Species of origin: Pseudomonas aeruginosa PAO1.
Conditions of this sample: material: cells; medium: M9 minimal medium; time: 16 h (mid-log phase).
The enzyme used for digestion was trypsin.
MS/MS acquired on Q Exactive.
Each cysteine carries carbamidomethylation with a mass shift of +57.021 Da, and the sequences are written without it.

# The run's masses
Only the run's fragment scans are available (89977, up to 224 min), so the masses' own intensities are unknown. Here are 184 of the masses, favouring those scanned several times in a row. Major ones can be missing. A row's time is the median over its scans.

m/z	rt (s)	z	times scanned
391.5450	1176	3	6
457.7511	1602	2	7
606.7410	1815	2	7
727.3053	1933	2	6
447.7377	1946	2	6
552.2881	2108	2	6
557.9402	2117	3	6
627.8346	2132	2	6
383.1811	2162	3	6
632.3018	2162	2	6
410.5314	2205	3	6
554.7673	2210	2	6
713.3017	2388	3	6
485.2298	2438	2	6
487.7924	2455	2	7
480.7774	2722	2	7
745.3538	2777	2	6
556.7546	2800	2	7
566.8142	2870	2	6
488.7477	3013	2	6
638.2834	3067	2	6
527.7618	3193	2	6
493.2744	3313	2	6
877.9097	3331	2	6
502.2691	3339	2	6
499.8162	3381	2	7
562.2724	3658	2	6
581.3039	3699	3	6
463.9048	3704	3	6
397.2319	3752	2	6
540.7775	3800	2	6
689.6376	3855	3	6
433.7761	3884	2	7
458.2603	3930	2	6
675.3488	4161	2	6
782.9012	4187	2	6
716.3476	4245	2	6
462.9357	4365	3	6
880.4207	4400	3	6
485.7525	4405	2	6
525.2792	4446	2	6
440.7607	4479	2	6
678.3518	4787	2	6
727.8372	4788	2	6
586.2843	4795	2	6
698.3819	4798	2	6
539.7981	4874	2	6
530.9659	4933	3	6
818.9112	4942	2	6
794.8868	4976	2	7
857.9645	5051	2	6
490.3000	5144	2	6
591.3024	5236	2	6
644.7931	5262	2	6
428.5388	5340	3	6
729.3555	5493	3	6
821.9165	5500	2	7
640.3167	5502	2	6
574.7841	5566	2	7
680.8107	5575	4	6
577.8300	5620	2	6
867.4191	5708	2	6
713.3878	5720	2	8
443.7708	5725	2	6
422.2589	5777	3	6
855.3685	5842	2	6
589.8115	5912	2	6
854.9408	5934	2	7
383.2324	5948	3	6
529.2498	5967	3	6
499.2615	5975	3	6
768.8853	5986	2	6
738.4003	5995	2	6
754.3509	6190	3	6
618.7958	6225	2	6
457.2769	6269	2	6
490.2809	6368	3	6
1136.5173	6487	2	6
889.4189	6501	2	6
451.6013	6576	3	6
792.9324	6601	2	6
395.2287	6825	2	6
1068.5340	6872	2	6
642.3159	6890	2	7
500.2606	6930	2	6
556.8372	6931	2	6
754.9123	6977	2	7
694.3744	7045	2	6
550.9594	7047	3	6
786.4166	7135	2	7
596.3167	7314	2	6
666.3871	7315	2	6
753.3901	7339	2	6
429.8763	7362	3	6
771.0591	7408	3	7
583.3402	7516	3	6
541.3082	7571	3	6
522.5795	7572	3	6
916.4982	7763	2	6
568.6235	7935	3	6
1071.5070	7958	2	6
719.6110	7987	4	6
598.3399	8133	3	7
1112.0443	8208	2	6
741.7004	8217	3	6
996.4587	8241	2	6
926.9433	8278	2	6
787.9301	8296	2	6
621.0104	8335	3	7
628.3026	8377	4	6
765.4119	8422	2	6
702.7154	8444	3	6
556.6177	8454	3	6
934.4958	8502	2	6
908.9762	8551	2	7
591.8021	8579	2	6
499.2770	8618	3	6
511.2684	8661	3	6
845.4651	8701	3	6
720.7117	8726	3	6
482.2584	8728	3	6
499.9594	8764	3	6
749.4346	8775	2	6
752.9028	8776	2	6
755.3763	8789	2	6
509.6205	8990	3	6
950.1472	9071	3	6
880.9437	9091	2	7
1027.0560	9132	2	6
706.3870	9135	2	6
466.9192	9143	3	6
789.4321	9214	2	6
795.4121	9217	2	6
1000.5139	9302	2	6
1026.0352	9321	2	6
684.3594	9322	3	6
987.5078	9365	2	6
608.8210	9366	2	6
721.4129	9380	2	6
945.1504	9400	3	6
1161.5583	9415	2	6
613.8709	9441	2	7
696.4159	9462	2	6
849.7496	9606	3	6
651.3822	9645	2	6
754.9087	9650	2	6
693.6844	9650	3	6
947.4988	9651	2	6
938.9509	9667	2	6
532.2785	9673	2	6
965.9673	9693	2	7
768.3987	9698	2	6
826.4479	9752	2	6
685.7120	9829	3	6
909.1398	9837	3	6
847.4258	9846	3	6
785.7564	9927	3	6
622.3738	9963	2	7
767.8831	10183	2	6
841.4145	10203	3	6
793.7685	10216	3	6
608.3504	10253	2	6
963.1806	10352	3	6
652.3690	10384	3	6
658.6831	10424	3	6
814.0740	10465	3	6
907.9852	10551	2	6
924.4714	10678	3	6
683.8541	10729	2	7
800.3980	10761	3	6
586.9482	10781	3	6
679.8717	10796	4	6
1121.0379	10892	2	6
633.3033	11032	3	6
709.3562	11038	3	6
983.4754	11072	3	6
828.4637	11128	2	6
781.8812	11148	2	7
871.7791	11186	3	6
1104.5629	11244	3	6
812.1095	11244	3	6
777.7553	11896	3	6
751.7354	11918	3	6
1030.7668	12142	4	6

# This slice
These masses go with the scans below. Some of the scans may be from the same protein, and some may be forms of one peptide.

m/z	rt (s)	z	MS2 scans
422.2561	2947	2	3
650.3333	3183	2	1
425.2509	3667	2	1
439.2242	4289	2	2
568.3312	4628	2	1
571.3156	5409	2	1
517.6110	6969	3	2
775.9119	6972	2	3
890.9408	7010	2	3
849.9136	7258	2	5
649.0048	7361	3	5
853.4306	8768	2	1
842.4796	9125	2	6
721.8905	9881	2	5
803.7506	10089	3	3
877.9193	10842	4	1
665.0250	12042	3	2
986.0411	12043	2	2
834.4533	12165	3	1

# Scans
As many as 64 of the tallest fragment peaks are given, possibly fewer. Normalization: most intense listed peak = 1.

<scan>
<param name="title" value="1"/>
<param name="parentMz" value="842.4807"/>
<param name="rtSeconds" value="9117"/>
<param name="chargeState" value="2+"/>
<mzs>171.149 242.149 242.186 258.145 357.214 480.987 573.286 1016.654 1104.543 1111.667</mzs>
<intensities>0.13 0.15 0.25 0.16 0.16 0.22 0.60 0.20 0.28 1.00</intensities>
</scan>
Fragment assignments: 1111.667 y10, 573.286 b5, 242.186 b2, 357.214 b3, 258.145 y2-NH3, 242.149 int(LQ)
Interpretation: LKDTDPTILEAVLQK [tentative]

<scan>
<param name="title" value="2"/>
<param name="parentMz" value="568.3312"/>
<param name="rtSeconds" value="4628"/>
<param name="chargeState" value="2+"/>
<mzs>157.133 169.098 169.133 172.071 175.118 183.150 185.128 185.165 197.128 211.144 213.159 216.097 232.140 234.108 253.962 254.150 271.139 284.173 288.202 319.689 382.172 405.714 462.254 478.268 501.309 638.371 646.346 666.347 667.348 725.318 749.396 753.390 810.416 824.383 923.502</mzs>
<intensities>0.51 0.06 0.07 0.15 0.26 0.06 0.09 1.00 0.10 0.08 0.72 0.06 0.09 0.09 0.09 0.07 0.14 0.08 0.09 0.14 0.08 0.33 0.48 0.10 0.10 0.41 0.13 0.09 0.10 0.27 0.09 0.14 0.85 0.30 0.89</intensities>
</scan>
Fragment assignments: 185.165 a2, 923.502 y8, 810.416 y7, 213.159 b2, 462.254 y8(2+), 638.371 y5, 405.714 y7(2+), 175.118 y1, 319.689 y5(2+), 753.390 y6, 501.309 y4, 288.202 y2, 749.396 b7
Interpretation: LVIGDHNVIR [confident]

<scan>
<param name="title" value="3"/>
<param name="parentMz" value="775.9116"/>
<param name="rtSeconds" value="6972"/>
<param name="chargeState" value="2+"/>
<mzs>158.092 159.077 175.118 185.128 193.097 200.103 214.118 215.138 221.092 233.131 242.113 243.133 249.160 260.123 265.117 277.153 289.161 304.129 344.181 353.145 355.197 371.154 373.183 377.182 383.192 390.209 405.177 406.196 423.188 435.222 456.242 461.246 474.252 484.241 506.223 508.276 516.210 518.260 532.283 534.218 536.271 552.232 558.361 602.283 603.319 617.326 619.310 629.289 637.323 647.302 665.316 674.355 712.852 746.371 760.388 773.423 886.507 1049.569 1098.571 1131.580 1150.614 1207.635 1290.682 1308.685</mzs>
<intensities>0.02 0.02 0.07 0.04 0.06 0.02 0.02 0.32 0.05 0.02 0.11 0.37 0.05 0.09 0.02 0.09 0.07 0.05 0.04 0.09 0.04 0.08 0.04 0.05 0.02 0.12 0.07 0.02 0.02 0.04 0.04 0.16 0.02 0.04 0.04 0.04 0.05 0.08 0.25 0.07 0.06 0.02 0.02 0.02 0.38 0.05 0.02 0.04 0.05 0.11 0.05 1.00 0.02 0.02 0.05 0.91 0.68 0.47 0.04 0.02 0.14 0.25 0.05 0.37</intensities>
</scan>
Fragment assignments: 674.355 y8, 773.423 y9, 886.507 y10, 1049.569 y11, 603.319 y7, 1308.685 y14, 243.133 b2, 215.138 a2, 1207.635 y13, 532.283 y6, 461.246 y5, 1150.614 y12, 390.209 y4, 647.302 b6-H2O, 242.113 int(TGT-H2O), 277.153 int(YL), 260.123 int(TGT), 289.161 y3, 175.118 y1, 1290.682 y14-H2O, 249.160 int(YL-CO), 665.316 b6, 760.388 b7-H2O, 435.222 int(GTYL), 373.183 y4-NH3, 344.181 b3, 484.241 b5-H2O, 159.077 int(TG), 423.188 int(TGTY), 265.117 int(TY), 214.118 int(AAA), 383.192 b4-H2O, 158.092 y1-NH3
Interpretation: IETGTYLVAAAATGGR [confident]

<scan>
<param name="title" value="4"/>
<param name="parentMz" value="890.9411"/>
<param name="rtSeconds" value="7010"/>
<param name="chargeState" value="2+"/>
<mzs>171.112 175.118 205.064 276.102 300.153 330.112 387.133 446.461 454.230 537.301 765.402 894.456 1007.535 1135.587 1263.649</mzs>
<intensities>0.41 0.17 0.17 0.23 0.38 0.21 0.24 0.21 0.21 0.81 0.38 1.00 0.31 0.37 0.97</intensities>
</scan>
Fragment assignments: 894.456 y8, 1263.649 y12, 537.301 y5, 171.112 b2, 300.153 b3, 765.402 y7, 1135.587 y10, 1007.535 y9, 205.064 int(M(ox)G)
Interpretation: GLEAM(ox)GAQIEVEGGYIK [confident]

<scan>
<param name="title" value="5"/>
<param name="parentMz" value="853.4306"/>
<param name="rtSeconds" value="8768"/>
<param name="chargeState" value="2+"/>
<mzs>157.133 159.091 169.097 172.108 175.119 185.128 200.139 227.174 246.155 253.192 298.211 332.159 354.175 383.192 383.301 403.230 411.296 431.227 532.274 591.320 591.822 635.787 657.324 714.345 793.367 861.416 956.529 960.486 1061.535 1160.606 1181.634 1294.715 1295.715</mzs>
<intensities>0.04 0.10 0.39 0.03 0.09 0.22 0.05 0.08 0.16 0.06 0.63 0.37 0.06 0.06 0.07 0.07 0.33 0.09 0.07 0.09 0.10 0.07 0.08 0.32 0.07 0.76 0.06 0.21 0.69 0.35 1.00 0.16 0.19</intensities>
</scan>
Fragment assignments: 861.416 y8, 1061.535 y10, 332.159 int(PAY), 1160.606 y11, 714.345 y7, 960.486 y9, 246.155 y2, 431.227 int(VPAY), 175.119 y1, 657.324 y6, 532.274 int(PAYVT), 383.192 b4
Interpretation: DVPAYVTVFGNPAEAR [confident]
Probable co-eluting peptide: IALLLPQQGQLANVAR [z=2] - 185.128 b2, 298.211 b3, 411.296 b4, 956.529 y9, 1181.634 y11, 1294.715 y12

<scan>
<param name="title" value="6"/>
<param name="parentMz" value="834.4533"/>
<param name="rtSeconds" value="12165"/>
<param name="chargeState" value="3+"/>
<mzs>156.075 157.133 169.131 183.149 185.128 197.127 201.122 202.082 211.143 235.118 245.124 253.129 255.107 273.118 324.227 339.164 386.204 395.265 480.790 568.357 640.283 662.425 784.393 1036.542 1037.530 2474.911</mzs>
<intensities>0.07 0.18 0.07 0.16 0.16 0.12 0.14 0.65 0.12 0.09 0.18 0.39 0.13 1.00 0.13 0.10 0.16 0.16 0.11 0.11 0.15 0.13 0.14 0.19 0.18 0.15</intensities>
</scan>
Fragment assignments: 273.118 b3, 202.082 b2, 253.129 y2, 1036.542 y9, 157.133 int(AL-CO), 245.124 a3, 386.204 b4, 183.149 int(LP-CO), 395.265 int(ALPI), 185.128 int(AL), 640.283 y5, 201.122 int(VT), 255.107 b3-H2O, 324.227 int(LPI), 211.143 int(LP), 197.127 int(PV), 235.118 y2-H2O, 169.131 int(PV-CO), 156.075 y1
Interpretation: NSALPILAATLLADTPVTVCNLPH [fairly confident]

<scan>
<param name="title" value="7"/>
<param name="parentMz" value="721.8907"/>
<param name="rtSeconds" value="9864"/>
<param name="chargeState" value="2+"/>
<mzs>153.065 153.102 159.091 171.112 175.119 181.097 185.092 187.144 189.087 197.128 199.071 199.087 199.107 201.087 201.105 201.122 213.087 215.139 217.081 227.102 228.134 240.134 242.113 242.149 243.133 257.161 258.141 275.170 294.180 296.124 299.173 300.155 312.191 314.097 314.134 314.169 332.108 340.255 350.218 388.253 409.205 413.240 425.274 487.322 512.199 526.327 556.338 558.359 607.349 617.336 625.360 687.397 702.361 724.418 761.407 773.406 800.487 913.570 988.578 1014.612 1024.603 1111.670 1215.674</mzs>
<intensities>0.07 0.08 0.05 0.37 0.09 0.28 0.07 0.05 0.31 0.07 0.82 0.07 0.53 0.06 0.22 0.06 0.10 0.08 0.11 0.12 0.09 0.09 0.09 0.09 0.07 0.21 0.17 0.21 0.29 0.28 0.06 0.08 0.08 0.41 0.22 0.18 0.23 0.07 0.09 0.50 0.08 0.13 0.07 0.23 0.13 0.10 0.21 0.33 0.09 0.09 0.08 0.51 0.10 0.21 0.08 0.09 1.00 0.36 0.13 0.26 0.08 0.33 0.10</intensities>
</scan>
Fragment assignments: 800.487 y7, 199.071 b2-H2O, 199.107 int(PT), 687.397 y6, 388.253 y3, 314.097 b3-H2O, 171.112 int(AV), 913.570 y8, 1111.670 y10, 558.359 y5, 189.087 a2, 294.180 int(PTI-H2O), 296.124 int(TDP-H2O), 181.097 int(PT-H2O), 1014.612 y9, 487.322 y4, 332.108 b3, 314.134 int(TDP), 556.338 y10(2+), 275.170 y2, 257.161 y2-H2O, 314.169 int(LEA), 258.141 y2-NH3, 413.240 int(LEAV), 512.199 b5-H2O, 217.081 b2, 213.087 int(DP), 242.149 int(LQ), 215.139 int(TI), 300.155 int(EAV), 312.191 int(PTI), 243.133 int(LE), 425.274 int(PTIL), 185.092 int(DP-CO), 197.128 int(TI-H2O), 201.087 int(EA), 187.144 int(TI-CO)
Interpretation: DTDPTILEAVLQK [confident]

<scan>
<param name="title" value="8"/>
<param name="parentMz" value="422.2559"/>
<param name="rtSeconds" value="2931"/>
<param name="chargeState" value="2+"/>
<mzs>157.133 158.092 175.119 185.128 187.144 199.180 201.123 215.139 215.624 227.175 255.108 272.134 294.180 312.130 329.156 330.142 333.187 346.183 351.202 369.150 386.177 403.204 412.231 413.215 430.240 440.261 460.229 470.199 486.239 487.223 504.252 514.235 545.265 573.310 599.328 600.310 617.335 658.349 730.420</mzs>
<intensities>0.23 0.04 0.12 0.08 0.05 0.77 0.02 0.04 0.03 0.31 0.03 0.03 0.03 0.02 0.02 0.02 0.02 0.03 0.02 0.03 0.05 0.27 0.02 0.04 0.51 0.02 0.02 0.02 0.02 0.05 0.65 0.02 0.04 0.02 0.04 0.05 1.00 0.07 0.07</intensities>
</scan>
Fragment assignments: 617.335 y6, 199.180 a2, 504.252 y5, 227.175 b2, 403.204 y4, 175.119 y1, 730.420 y7, 187.144 int(IT-CO), 487.223 y5-NH3, 386.177 y4-NH3, 600.310 y6-NH3, 215.139 int(IT), 599.328 y6-H2O, 158.092 y1-NH3, 346.183 y3, 272.134 y2-NH3, 486.239 y5-H2O, 330.142 int(TGGN), 329.156 y3-NH3
Interpretation: LIITGGNR [confident]

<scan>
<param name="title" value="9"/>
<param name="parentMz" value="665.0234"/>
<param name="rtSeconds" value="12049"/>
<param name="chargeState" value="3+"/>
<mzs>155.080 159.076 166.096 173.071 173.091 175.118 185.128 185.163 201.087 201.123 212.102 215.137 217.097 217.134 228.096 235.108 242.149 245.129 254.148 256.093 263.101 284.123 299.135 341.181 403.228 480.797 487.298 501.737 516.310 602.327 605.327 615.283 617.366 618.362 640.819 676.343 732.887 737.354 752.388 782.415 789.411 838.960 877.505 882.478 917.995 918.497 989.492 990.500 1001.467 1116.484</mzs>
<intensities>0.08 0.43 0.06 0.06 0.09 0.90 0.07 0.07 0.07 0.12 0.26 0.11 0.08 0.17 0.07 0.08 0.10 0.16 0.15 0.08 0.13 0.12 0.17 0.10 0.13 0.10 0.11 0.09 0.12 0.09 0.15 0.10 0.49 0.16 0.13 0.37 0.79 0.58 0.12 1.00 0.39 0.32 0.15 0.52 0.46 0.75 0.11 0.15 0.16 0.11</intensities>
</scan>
Fragment assignments: 782.415 y15(2+), 175.118 y1, 732.887 y14(2+), 918.497 y18(2+) M+1, 882.478 y17(2+), 617.366 y5, 917.995 y18(2+), 159.076 b2, 789.411 y7, 676.343 y13(2+), 838.960 y16(2+), 212.102 b3-H2O, 299.135 b4-H2O, 640.819 y12(2+), 403.228 y3, 516.310 y4, 201.123 int(SL), 215.137 int(TL), 242.149 int(IAG), 185.128 int(IA)
Interpretation: ASASLVIAGLVAEGDTLIDR + a sodium ion in place of a proton (+21.982 Da) (site open) [fairly confident]

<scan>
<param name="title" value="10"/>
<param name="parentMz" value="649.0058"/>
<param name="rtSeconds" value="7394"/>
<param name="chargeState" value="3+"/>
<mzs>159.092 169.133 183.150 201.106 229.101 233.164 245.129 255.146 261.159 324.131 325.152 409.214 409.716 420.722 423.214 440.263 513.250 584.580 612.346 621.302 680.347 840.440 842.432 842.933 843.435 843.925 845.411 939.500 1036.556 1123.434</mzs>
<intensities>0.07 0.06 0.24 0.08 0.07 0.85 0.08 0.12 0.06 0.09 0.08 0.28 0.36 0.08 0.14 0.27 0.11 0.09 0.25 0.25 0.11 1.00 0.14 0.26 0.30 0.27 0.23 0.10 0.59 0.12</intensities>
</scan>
Fragment assignments: 840.440 y8, 233.164 a2, 1036.556 y10, 843.435 y16(2+) M+1, 440.263 y4, 842.933 y16(2+), 612.346 y6, 255.146 y2-NH3, 680.347 y13(2+), 939.500 y9, 324.131 int(GEH), 420.722 y8(2+), 201.106 int(PM-CO), 229.101 int(PM), 261.159 b2
Interpretation: FLPLDGEHPVPMATPAPR [fairly confident]

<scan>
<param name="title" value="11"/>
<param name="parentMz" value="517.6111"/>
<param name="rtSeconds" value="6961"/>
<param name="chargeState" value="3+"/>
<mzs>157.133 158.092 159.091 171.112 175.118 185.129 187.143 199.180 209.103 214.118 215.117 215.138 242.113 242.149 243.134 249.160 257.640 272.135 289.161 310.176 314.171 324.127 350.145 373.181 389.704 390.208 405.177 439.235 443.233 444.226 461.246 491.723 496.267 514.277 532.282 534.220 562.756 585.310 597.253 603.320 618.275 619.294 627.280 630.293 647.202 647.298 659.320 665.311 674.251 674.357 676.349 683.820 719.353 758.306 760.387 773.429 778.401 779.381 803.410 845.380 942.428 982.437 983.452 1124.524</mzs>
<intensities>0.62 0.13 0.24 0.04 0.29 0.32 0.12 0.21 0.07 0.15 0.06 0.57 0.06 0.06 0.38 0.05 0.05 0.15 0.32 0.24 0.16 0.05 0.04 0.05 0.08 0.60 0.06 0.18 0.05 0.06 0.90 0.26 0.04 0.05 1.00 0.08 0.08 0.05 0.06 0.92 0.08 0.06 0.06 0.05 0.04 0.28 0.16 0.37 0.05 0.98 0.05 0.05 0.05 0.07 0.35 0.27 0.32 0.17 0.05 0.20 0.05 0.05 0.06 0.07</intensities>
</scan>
Same neutral mass as scan 3, at another charge and at about the same time. The peaks in common include scan 3's y1, y3, y4, y5, y6, y7, y8 and y9.
Fragment assignments: 532.282 y6, 674.357 y8, 603.320 y7, 461.246 y5, 390.208 y4, 215.138 a2, 243.134 b2, 665.311 b6, 760.387 b7-H2O, 778.401 b7, 289.161 y3, 175.118 y1, 647.298 b6-H2O, 773.429 y9, 214.118 int(AAA), 272.135 y3-NH3, 158.092 y1-NH3, 242.149 int(VAA), 585.310 y7-H2O, 257.640 y6-H2O(2+), 514.277 y6-H2O, 373.181 y4-NH3, 443.233 y5-H2O, 171.112 int(VA)
Interpretation: IETGTYLVAAAATGGR [confident]

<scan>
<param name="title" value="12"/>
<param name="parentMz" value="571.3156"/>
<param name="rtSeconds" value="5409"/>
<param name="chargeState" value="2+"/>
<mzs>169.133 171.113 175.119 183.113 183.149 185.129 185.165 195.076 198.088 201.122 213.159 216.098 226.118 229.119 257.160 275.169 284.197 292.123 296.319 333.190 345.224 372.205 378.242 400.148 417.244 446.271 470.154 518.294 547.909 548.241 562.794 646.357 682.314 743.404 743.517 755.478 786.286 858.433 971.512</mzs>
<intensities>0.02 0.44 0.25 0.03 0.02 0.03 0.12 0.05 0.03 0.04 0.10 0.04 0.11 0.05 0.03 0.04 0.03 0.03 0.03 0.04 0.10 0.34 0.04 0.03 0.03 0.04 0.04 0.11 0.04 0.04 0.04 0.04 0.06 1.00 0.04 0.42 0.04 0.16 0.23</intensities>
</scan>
Fragment assignments: 743.404 y6, 171.113 b2, 372.205 y6(2+), 175.119 y1, 971.512 y8, 858.433 y7, 185.165 int(VL-CO), 518.294 y4, 226.118 int(PQ), 213.159 int(VL), 229.119 int(LD), 201.122 int(LD-CO), 646.357 y5, 417.244 y3, 284.197 b3
Interpretation: AVLDPQTLER [confident]

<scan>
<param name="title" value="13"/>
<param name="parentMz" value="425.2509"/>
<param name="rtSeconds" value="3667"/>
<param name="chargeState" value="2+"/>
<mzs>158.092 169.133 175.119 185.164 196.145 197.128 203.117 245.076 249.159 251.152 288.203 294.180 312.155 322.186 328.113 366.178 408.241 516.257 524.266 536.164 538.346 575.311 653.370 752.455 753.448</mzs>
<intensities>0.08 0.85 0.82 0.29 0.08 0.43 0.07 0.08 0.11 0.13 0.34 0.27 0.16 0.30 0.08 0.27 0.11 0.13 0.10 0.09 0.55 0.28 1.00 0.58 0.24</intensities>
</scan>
Fragment assignments: 653.370 y5, 169.133 a2, 175.119 y1, 538.346 y4, 197.128 b2, 288.203 y2, 366.178 int(DLH), 312.155 b3, 251.152 int(LH), 158.092 y1-NH3
Interpretation: PVDLHIR [confident]

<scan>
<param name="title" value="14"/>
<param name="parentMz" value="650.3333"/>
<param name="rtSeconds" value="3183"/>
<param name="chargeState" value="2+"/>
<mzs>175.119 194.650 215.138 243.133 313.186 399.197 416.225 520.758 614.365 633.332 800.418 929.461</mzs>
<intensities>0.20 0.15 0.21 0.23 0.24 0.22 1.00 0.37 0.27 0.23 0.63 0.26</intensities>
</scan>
Fragment assignments: 416.225 y4, 800.418 y8, 520.758 y10-NH3(2+), 614.365 y6, 929.461 y9, 243.133 b2, 399.197 y4-NH3, 215.138 a2, 175.119 y1
Interpretation: LEQEGEVVPGSR [confident]

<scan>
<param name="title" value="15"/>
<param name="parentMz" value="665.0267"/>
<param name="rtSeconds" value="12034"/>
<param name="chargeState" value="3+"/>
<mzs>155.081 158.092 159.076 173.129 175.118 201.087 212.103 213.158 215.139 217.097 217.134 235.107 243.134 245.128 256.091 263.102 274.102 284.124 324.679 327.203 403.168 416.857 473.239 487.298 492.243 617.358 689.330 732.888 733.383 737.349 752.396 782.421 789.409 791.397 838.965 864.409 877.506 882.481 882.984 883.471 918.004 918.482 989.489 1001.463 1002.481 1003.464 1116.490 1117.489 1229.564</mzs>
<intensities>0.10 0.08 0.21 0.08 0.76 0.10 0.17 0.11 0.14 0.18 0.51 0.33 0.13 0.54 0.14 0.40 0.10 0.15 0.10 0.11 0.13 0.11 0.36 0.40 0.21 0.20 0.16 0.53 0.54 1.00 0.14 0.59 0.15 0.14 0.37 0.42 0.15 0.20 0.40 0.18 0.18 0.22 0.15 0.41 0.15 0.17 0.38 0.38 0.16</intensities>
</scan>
Fragment assignments: 175.118 y1, 782.421 y15(2+), 733.383 y14(2+) M+1, 732.888 y14(2+), 882.984 y17(2+) M+1, 838.965 y16(2+), 159.076 b2, 882.481 y17(2+), 617.358 y5, 918.004 y18(2+), 212.103 b3-H2O, 789.409 y7, 256.091 int(GDT-H2O), 274.102 int(GDT), 158.092 y1-NH3
Interpretation: ASASLVIAGLVAEGDTLIDR, carrying a sodium ion in place of a proton (+21.982 Da) at an undetermined site [tentative]

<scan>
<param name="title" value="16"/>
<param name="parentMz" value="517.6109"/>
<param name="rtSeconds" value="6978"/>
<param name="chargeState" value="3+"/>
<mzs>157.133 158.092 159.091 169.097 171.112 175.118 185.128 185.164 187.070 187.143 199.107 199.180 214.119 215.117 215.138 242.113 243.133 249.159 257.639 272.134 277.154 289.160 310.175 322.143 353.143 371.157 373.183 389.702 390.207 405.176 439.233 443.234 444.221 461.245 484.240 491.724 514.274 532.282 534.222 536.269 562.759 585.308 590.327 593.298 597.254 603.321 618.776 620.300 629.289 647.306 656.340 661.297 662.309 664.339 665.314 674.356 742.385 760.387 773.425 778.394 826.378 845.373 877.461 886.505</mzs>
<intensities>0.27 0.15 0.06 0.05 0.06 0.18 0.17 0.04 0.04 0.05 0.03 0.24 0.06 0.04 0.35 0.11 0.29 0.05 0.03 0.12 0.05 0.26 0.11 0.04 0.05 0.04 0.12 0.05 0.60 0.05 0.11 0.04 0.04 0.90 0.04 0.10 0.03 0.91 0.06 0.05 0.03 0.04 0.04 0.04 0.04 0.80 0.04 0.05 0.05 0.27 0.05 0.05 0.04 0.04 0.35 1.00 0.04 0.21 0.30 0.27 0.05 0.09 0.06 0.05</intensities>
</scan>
Same precursor as scan 11 and at about the same time. Shared peaks include scan 11's y1, y3, y4, y5, y6, y7, y8 and y9.
Fragment assignments: 674.356 y8, 532.282 y6, 461.245 y5, 603.321 y7, 390.207 y4, 215.138 a2, 665.314 b6, 773.425 y9, 243.133 b2, 778.394 b7, 647.306 b6-H2O, 289.160 y3, 760.387 b7-H2O, 175.118 y1, 158.092 y1-NH3, 272.134 y3-NH3, 373.183 y4-NH3, 877.461 b8, 171.112 int(VA), 214.119 int(AAA), 886.505 y10, 656.340 y8-H2O, 277.154 int(YL), 249.159 int(YL-CO), 443.234 y5-H2O, 484.240 b5-H2O, 444.221 y5-NH3, 585.308 y7-H2O, 257.639 y6-H2O(2+), 514.274 y6-H2O
Interpretation: IETGTYLVAAAATGGR [confident]

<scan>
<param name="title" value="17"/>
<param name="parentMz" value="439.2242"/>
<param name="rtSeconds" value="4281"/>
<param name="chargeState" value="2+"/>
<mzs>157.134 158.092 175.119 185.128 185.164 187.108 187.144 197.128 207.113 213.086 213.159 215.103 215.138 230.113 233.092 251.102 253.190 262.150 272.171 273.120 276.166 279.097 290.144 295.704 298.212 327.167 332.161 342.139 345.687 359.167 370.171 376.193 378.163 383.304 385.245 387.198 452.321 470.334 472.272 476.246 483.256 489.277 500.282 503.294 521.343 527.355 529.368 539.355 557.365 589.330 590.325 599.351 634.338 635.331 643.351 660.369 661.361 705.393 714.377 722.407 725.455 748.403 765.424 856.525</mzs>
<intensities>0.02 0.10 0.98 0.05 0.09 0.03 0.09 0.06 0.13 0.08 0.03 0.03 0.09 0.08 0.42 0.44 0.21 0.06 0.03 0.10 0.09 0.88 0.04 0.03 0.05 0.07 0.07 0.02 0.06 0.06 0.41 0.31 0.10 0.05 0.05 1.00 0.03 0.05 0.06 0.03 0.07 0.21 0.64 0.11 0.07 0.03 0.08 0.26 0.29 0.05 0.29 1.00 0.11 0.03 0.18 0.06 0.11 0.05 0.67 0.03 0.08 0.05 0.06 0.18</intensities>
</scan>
Fragment assignments: 387.198 y3, 599.351 y5, 175.119 y1, 279.097 b2, 714.377 y6, 500.282 y4, 251.102 a2, 370.171 y3-NH3, 158.092 y1-NH3, 378.163 b3, 273.120 y2-NH3, 185.164 int(VL-CO), 213.086 int(PD), 483.256 y4-NH3, 290.144 y2, 213.159 int(VL), 187.108 int(DV-CO), 215.103 int(DV)
Interpretation: YDVLPDR [confident]

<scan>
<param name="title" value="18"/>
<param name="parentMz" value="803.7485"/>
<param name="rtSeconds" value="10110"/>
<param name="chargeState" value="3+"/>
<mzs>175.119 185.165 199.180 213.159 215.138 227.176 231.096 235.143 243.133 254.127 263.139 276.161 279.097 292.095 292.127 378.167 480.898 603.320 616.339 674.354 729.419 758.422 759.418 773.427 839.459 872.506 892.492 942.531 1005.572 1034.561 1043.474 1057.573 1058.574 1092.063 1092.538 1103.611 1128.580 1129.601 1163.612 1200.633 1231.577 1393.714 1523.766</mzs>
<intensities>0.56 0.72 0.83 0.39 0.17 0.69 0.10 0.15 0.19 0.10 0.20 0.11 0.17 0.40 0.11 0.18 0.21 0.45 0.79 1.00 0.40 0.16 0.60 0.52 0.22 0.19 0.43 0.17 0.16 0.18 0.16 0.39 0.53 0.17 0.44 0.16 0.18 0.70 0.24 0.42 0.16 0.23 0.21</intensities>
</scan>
Relative to scan 11, this peptide measures about 858.41 Da heavier. Shared peaks include scan 11's y1, y7, y8 and y9.
Fragment assignments: 674.354 y8, 175.119 y1, 773.427 y9, 603.320 y7, 1057.573 y21-NH3(2+), 378.167 b3, 279.097 b2
Interpretation: YDVLPDRIETGTYLVAAAATGGR [fairly confident] / ILVESCTDIDKELYLGAVVDR as its M+1 isotope [doubtful]
More than one peptide fits the precursor and some of the fragments.

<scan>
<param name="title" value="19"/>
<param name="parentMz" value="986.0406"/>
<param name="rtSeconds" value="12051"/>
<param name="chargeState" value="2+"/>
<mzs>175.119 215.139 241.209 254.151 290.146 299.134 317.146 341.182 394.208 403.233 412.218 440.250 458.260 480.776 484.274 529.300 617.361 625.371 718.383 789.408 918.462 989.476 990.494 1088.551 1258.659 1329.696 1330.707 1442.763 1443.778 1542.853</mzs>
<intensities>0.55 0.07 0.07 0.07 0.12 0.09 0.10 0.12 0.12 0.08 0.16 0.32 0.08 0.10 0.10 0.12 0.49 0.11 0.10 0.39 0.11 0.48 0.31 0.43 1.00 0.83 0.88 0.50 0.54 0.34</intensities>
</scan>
Relative to scan 9, this peptide measures about 21.98 Da lighter. The peaks in common include scan 9's y1, y3, y5 and y7.
Fragment assignments: 1258.659 y12, 1330.707 y13 M+1, 1329.696 y13, 175.119 y1, 1443.778 y14 M+1, 1442.763 y14, 617.361 y5, 989.476 y9, 1088.551 y10, 789.408 y7, 412.218 b5-H2O, 290.146 y2, 529.300 b6, 918.462 y8, 317.146 b4, 299.134 b4-H2O, 403.233 y3, 215.139 int(TL)
Interpretation: ASASLVIAGLVAEGDTLIDR [confident]

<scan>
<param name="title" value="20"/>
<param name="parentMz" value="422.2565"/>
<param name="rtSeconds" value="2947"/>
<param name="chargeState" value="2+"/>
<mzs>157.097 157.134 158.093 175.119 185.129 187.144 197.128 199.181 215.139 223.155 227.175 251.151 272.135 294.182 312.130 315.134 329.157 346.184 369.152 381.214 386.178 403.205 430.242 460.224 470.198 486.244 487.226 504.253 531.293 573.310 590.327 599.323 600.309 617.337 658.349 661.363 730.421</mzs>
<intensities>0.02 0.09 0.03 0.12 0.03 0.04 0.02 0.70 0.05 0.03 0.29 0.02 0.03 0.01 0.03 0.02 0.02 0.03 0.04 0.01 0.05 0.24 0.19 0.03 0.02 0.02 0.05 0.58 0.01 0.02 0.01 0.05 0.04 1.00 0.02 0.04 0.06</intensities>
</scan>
Same precursor as scan 8 and at about the same time. Shared peaks include that scan's b2, y1, y3, y4, y5, y6 and y7.
Fragment assignments: 617.337 y6, 199.181 a2, 504.253 y5, 227.175 b2, 403.205 y4, 175.119 y1, 730.421 y7, 599.323 y6-H2O, 386.178 y4-NH3, 215.139 int(IT), 487.226 y5-NH3, 187.144 int(IT-CO), 600.309 y6-NH3, 158.093 y1-NH3, 272.135 y2-NH3, 346.184 y3, 329.157 y3-NH3, 197.128 int(IT-H2O), 486.244 y5-H2O
Interpretation: LIITGGNR [confident]

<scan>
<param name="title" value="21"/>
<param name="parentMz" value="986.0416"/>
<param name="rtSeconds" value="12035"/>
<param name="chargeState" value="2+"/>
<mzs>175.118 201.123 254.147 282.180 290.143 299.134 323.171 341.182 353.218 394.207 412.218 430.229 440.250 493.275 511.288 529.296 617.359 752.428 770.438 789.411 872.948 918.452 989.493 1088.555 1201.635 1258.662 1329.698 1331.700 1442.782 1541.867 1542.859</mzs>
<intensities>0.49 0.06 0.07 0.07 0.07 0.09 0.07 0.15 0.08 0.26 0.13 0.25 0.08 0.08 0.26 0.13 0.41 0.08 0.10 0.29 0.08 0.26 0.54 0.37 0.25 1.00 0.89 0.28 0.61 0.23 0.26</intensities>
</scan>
The same precursor as scan 19 and at about the same time. Recurring here: that scan's y5, y7, y8, y9, y10, y12, y13 and y14.
Fragment assignments: 1258.662 y12, 1329.698 y13, 1442.782 y14, 989.493 y9, 175.118 y1, 617.359 y5, 1088.555 y10, 789.411 y7, 511.288 b6-H2O, 918.452 y8, 430.229 b5, 1201.635 y11, 529.296 b6, 412.218 b5-H2O, 770.438 b9, 299.134 b4-H2O, 752.428 b9-H2O, 290.143 y2, 201.123 int(SL)
Interpretation: ASASLVIAGLVAEGDTLIDR [confident]

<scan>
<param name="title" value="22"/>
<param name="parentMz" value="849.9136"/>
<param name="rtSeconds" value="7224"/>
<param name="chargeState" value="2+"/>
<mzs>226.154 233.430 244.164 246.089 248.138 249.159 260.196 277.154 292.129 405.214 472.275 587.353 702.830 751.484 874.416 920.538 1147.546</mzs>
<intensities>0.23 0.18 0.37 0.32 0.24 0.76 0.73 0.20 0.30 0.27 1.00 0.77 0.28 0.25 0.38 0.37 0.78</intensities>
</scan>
Fragment assignments: 472.275 y4, 1147.546 y11, 249.159 a2, 260.196 y2, 874.416 y8, 292.129 int(YQ), 702.830 y13-H2O(2+), 405.214 b3, 277.154 b2
Interpretation: IYQFSSVGEDTPDLK [fairly confident]

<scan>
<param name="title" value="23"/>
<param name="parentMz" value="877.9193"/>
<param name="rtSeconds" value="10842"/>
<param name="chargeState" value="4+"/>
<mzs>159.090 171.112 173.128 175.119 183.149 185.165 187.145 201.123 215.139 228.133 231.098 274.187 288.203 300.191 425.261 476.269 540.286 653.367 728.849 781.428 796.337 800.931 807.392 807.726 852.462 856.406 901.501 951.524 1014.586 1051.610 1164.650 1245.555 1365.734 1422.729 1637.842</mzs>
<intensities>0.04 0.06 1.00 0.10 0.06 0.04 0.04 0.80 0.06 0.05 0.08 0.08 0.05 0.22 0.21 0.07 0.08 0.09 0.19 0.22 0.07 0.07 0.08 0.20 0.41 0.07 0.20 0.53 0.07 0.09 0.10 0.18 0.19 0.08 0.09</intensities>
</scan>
Fragment assignments: 173.128 a2, 201.123 b2, 951.524 y8, 852.462 y7, 781.428 y6, 300.191 b3, 425.261 y3, 175.119 y1, 1164.650 y10, 653.367 y5, 231.098 int(TE), 1422.729 y12, 540.286 y4, 476.269 y8(2+), 215.139 int(TL), 171.112 int(VA), 288.203 y2, 187.145 int(TL-CO)
Interpretation: TVVADNCDCGASHDTLGVLTEENVVAQLDHLR [fairly confident]

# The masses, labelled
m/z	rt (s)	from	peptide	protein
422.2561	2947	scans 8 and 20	LIITGGNR	murA
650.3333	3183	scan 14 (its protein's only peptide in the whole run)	LEQEGEVVPGSR	modA (rests on one peptide)
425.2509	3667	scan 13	PVDLHIR	murA
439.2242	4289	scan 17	YDVLPDR	murA
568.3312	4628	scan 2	LVIGDHNVIR	lpxA
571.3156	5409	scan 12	AVLDPQTLER	Carbonic anhydrase (Q9I730)
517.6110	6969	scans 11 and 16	IETGTYLVAAAATGGR	murA
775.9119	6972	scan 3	IETGTYLVAAAATGGR	murA
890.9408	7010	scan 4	GLEAM(ox)GAQIEVEGGYIK	murA
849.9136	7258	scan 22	IYQFSSVGEDTPDLK	lpxA
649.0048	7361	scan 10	FLPLDGEHPVPMATPAPR	Carbonic anhydrase (Q9I730)
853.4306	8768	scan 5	DVPAYVTVFGNPAEAR	lpxA
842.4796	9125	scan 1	LKDTDPTILEAVLQK (uncertain)	murA, if the peptide is right
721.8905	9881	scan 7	DTDPTILEAVLQK	murA
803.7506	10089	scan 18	YDVLPDRIETGTYLVAAAATGGR	murA
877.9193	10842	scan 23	TVVADNCDCGASHDTLGVLTEENVVAQLDHLR	Carbonic anhydrase (Q9I730)
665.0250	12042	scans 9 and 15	ASASLVIAGLVAEGDTLIDR with a sodium ion in place of a proton (+21.982 Da) (unlocalised)	murA
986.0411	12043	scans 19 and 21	ASASLVIAGLVAEGDTLIDR	murA
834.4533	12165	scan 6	NSALPILAATLLADTPVTVCNLPH	murA

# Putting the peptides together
- Scans 2, 5 and 22: 3 peptides of Acyl-[acyl-carrier-protein]--UDP-N-acetylglucosamine O-acyltransferase (lpxA, Q9X6P4). These scans cover residues 58-72, 80-89 and 176-191 of its 258 residues.
- Scans 3, 4, 6, 7, 8, 9, 11, 13, 16, 17, 18, 19, 20 and 21: 9 peptides of UDP-N-acetylglucosamine 1-carboxyvinyltransferase (murA, Q9HVW7). These scans cover residues 4-11, 23-46, 123-146, 229-251, 256-268 and 375-394 of its 421 residues. Scans 1 and 15 may belong here too.
- Scans 10, 12 and 23: 3 peptides of Carbonic anhydrase (PA0102, Q9I730). These scans cover residues 127-136, 152-183 and 221-238 of its 242 residues.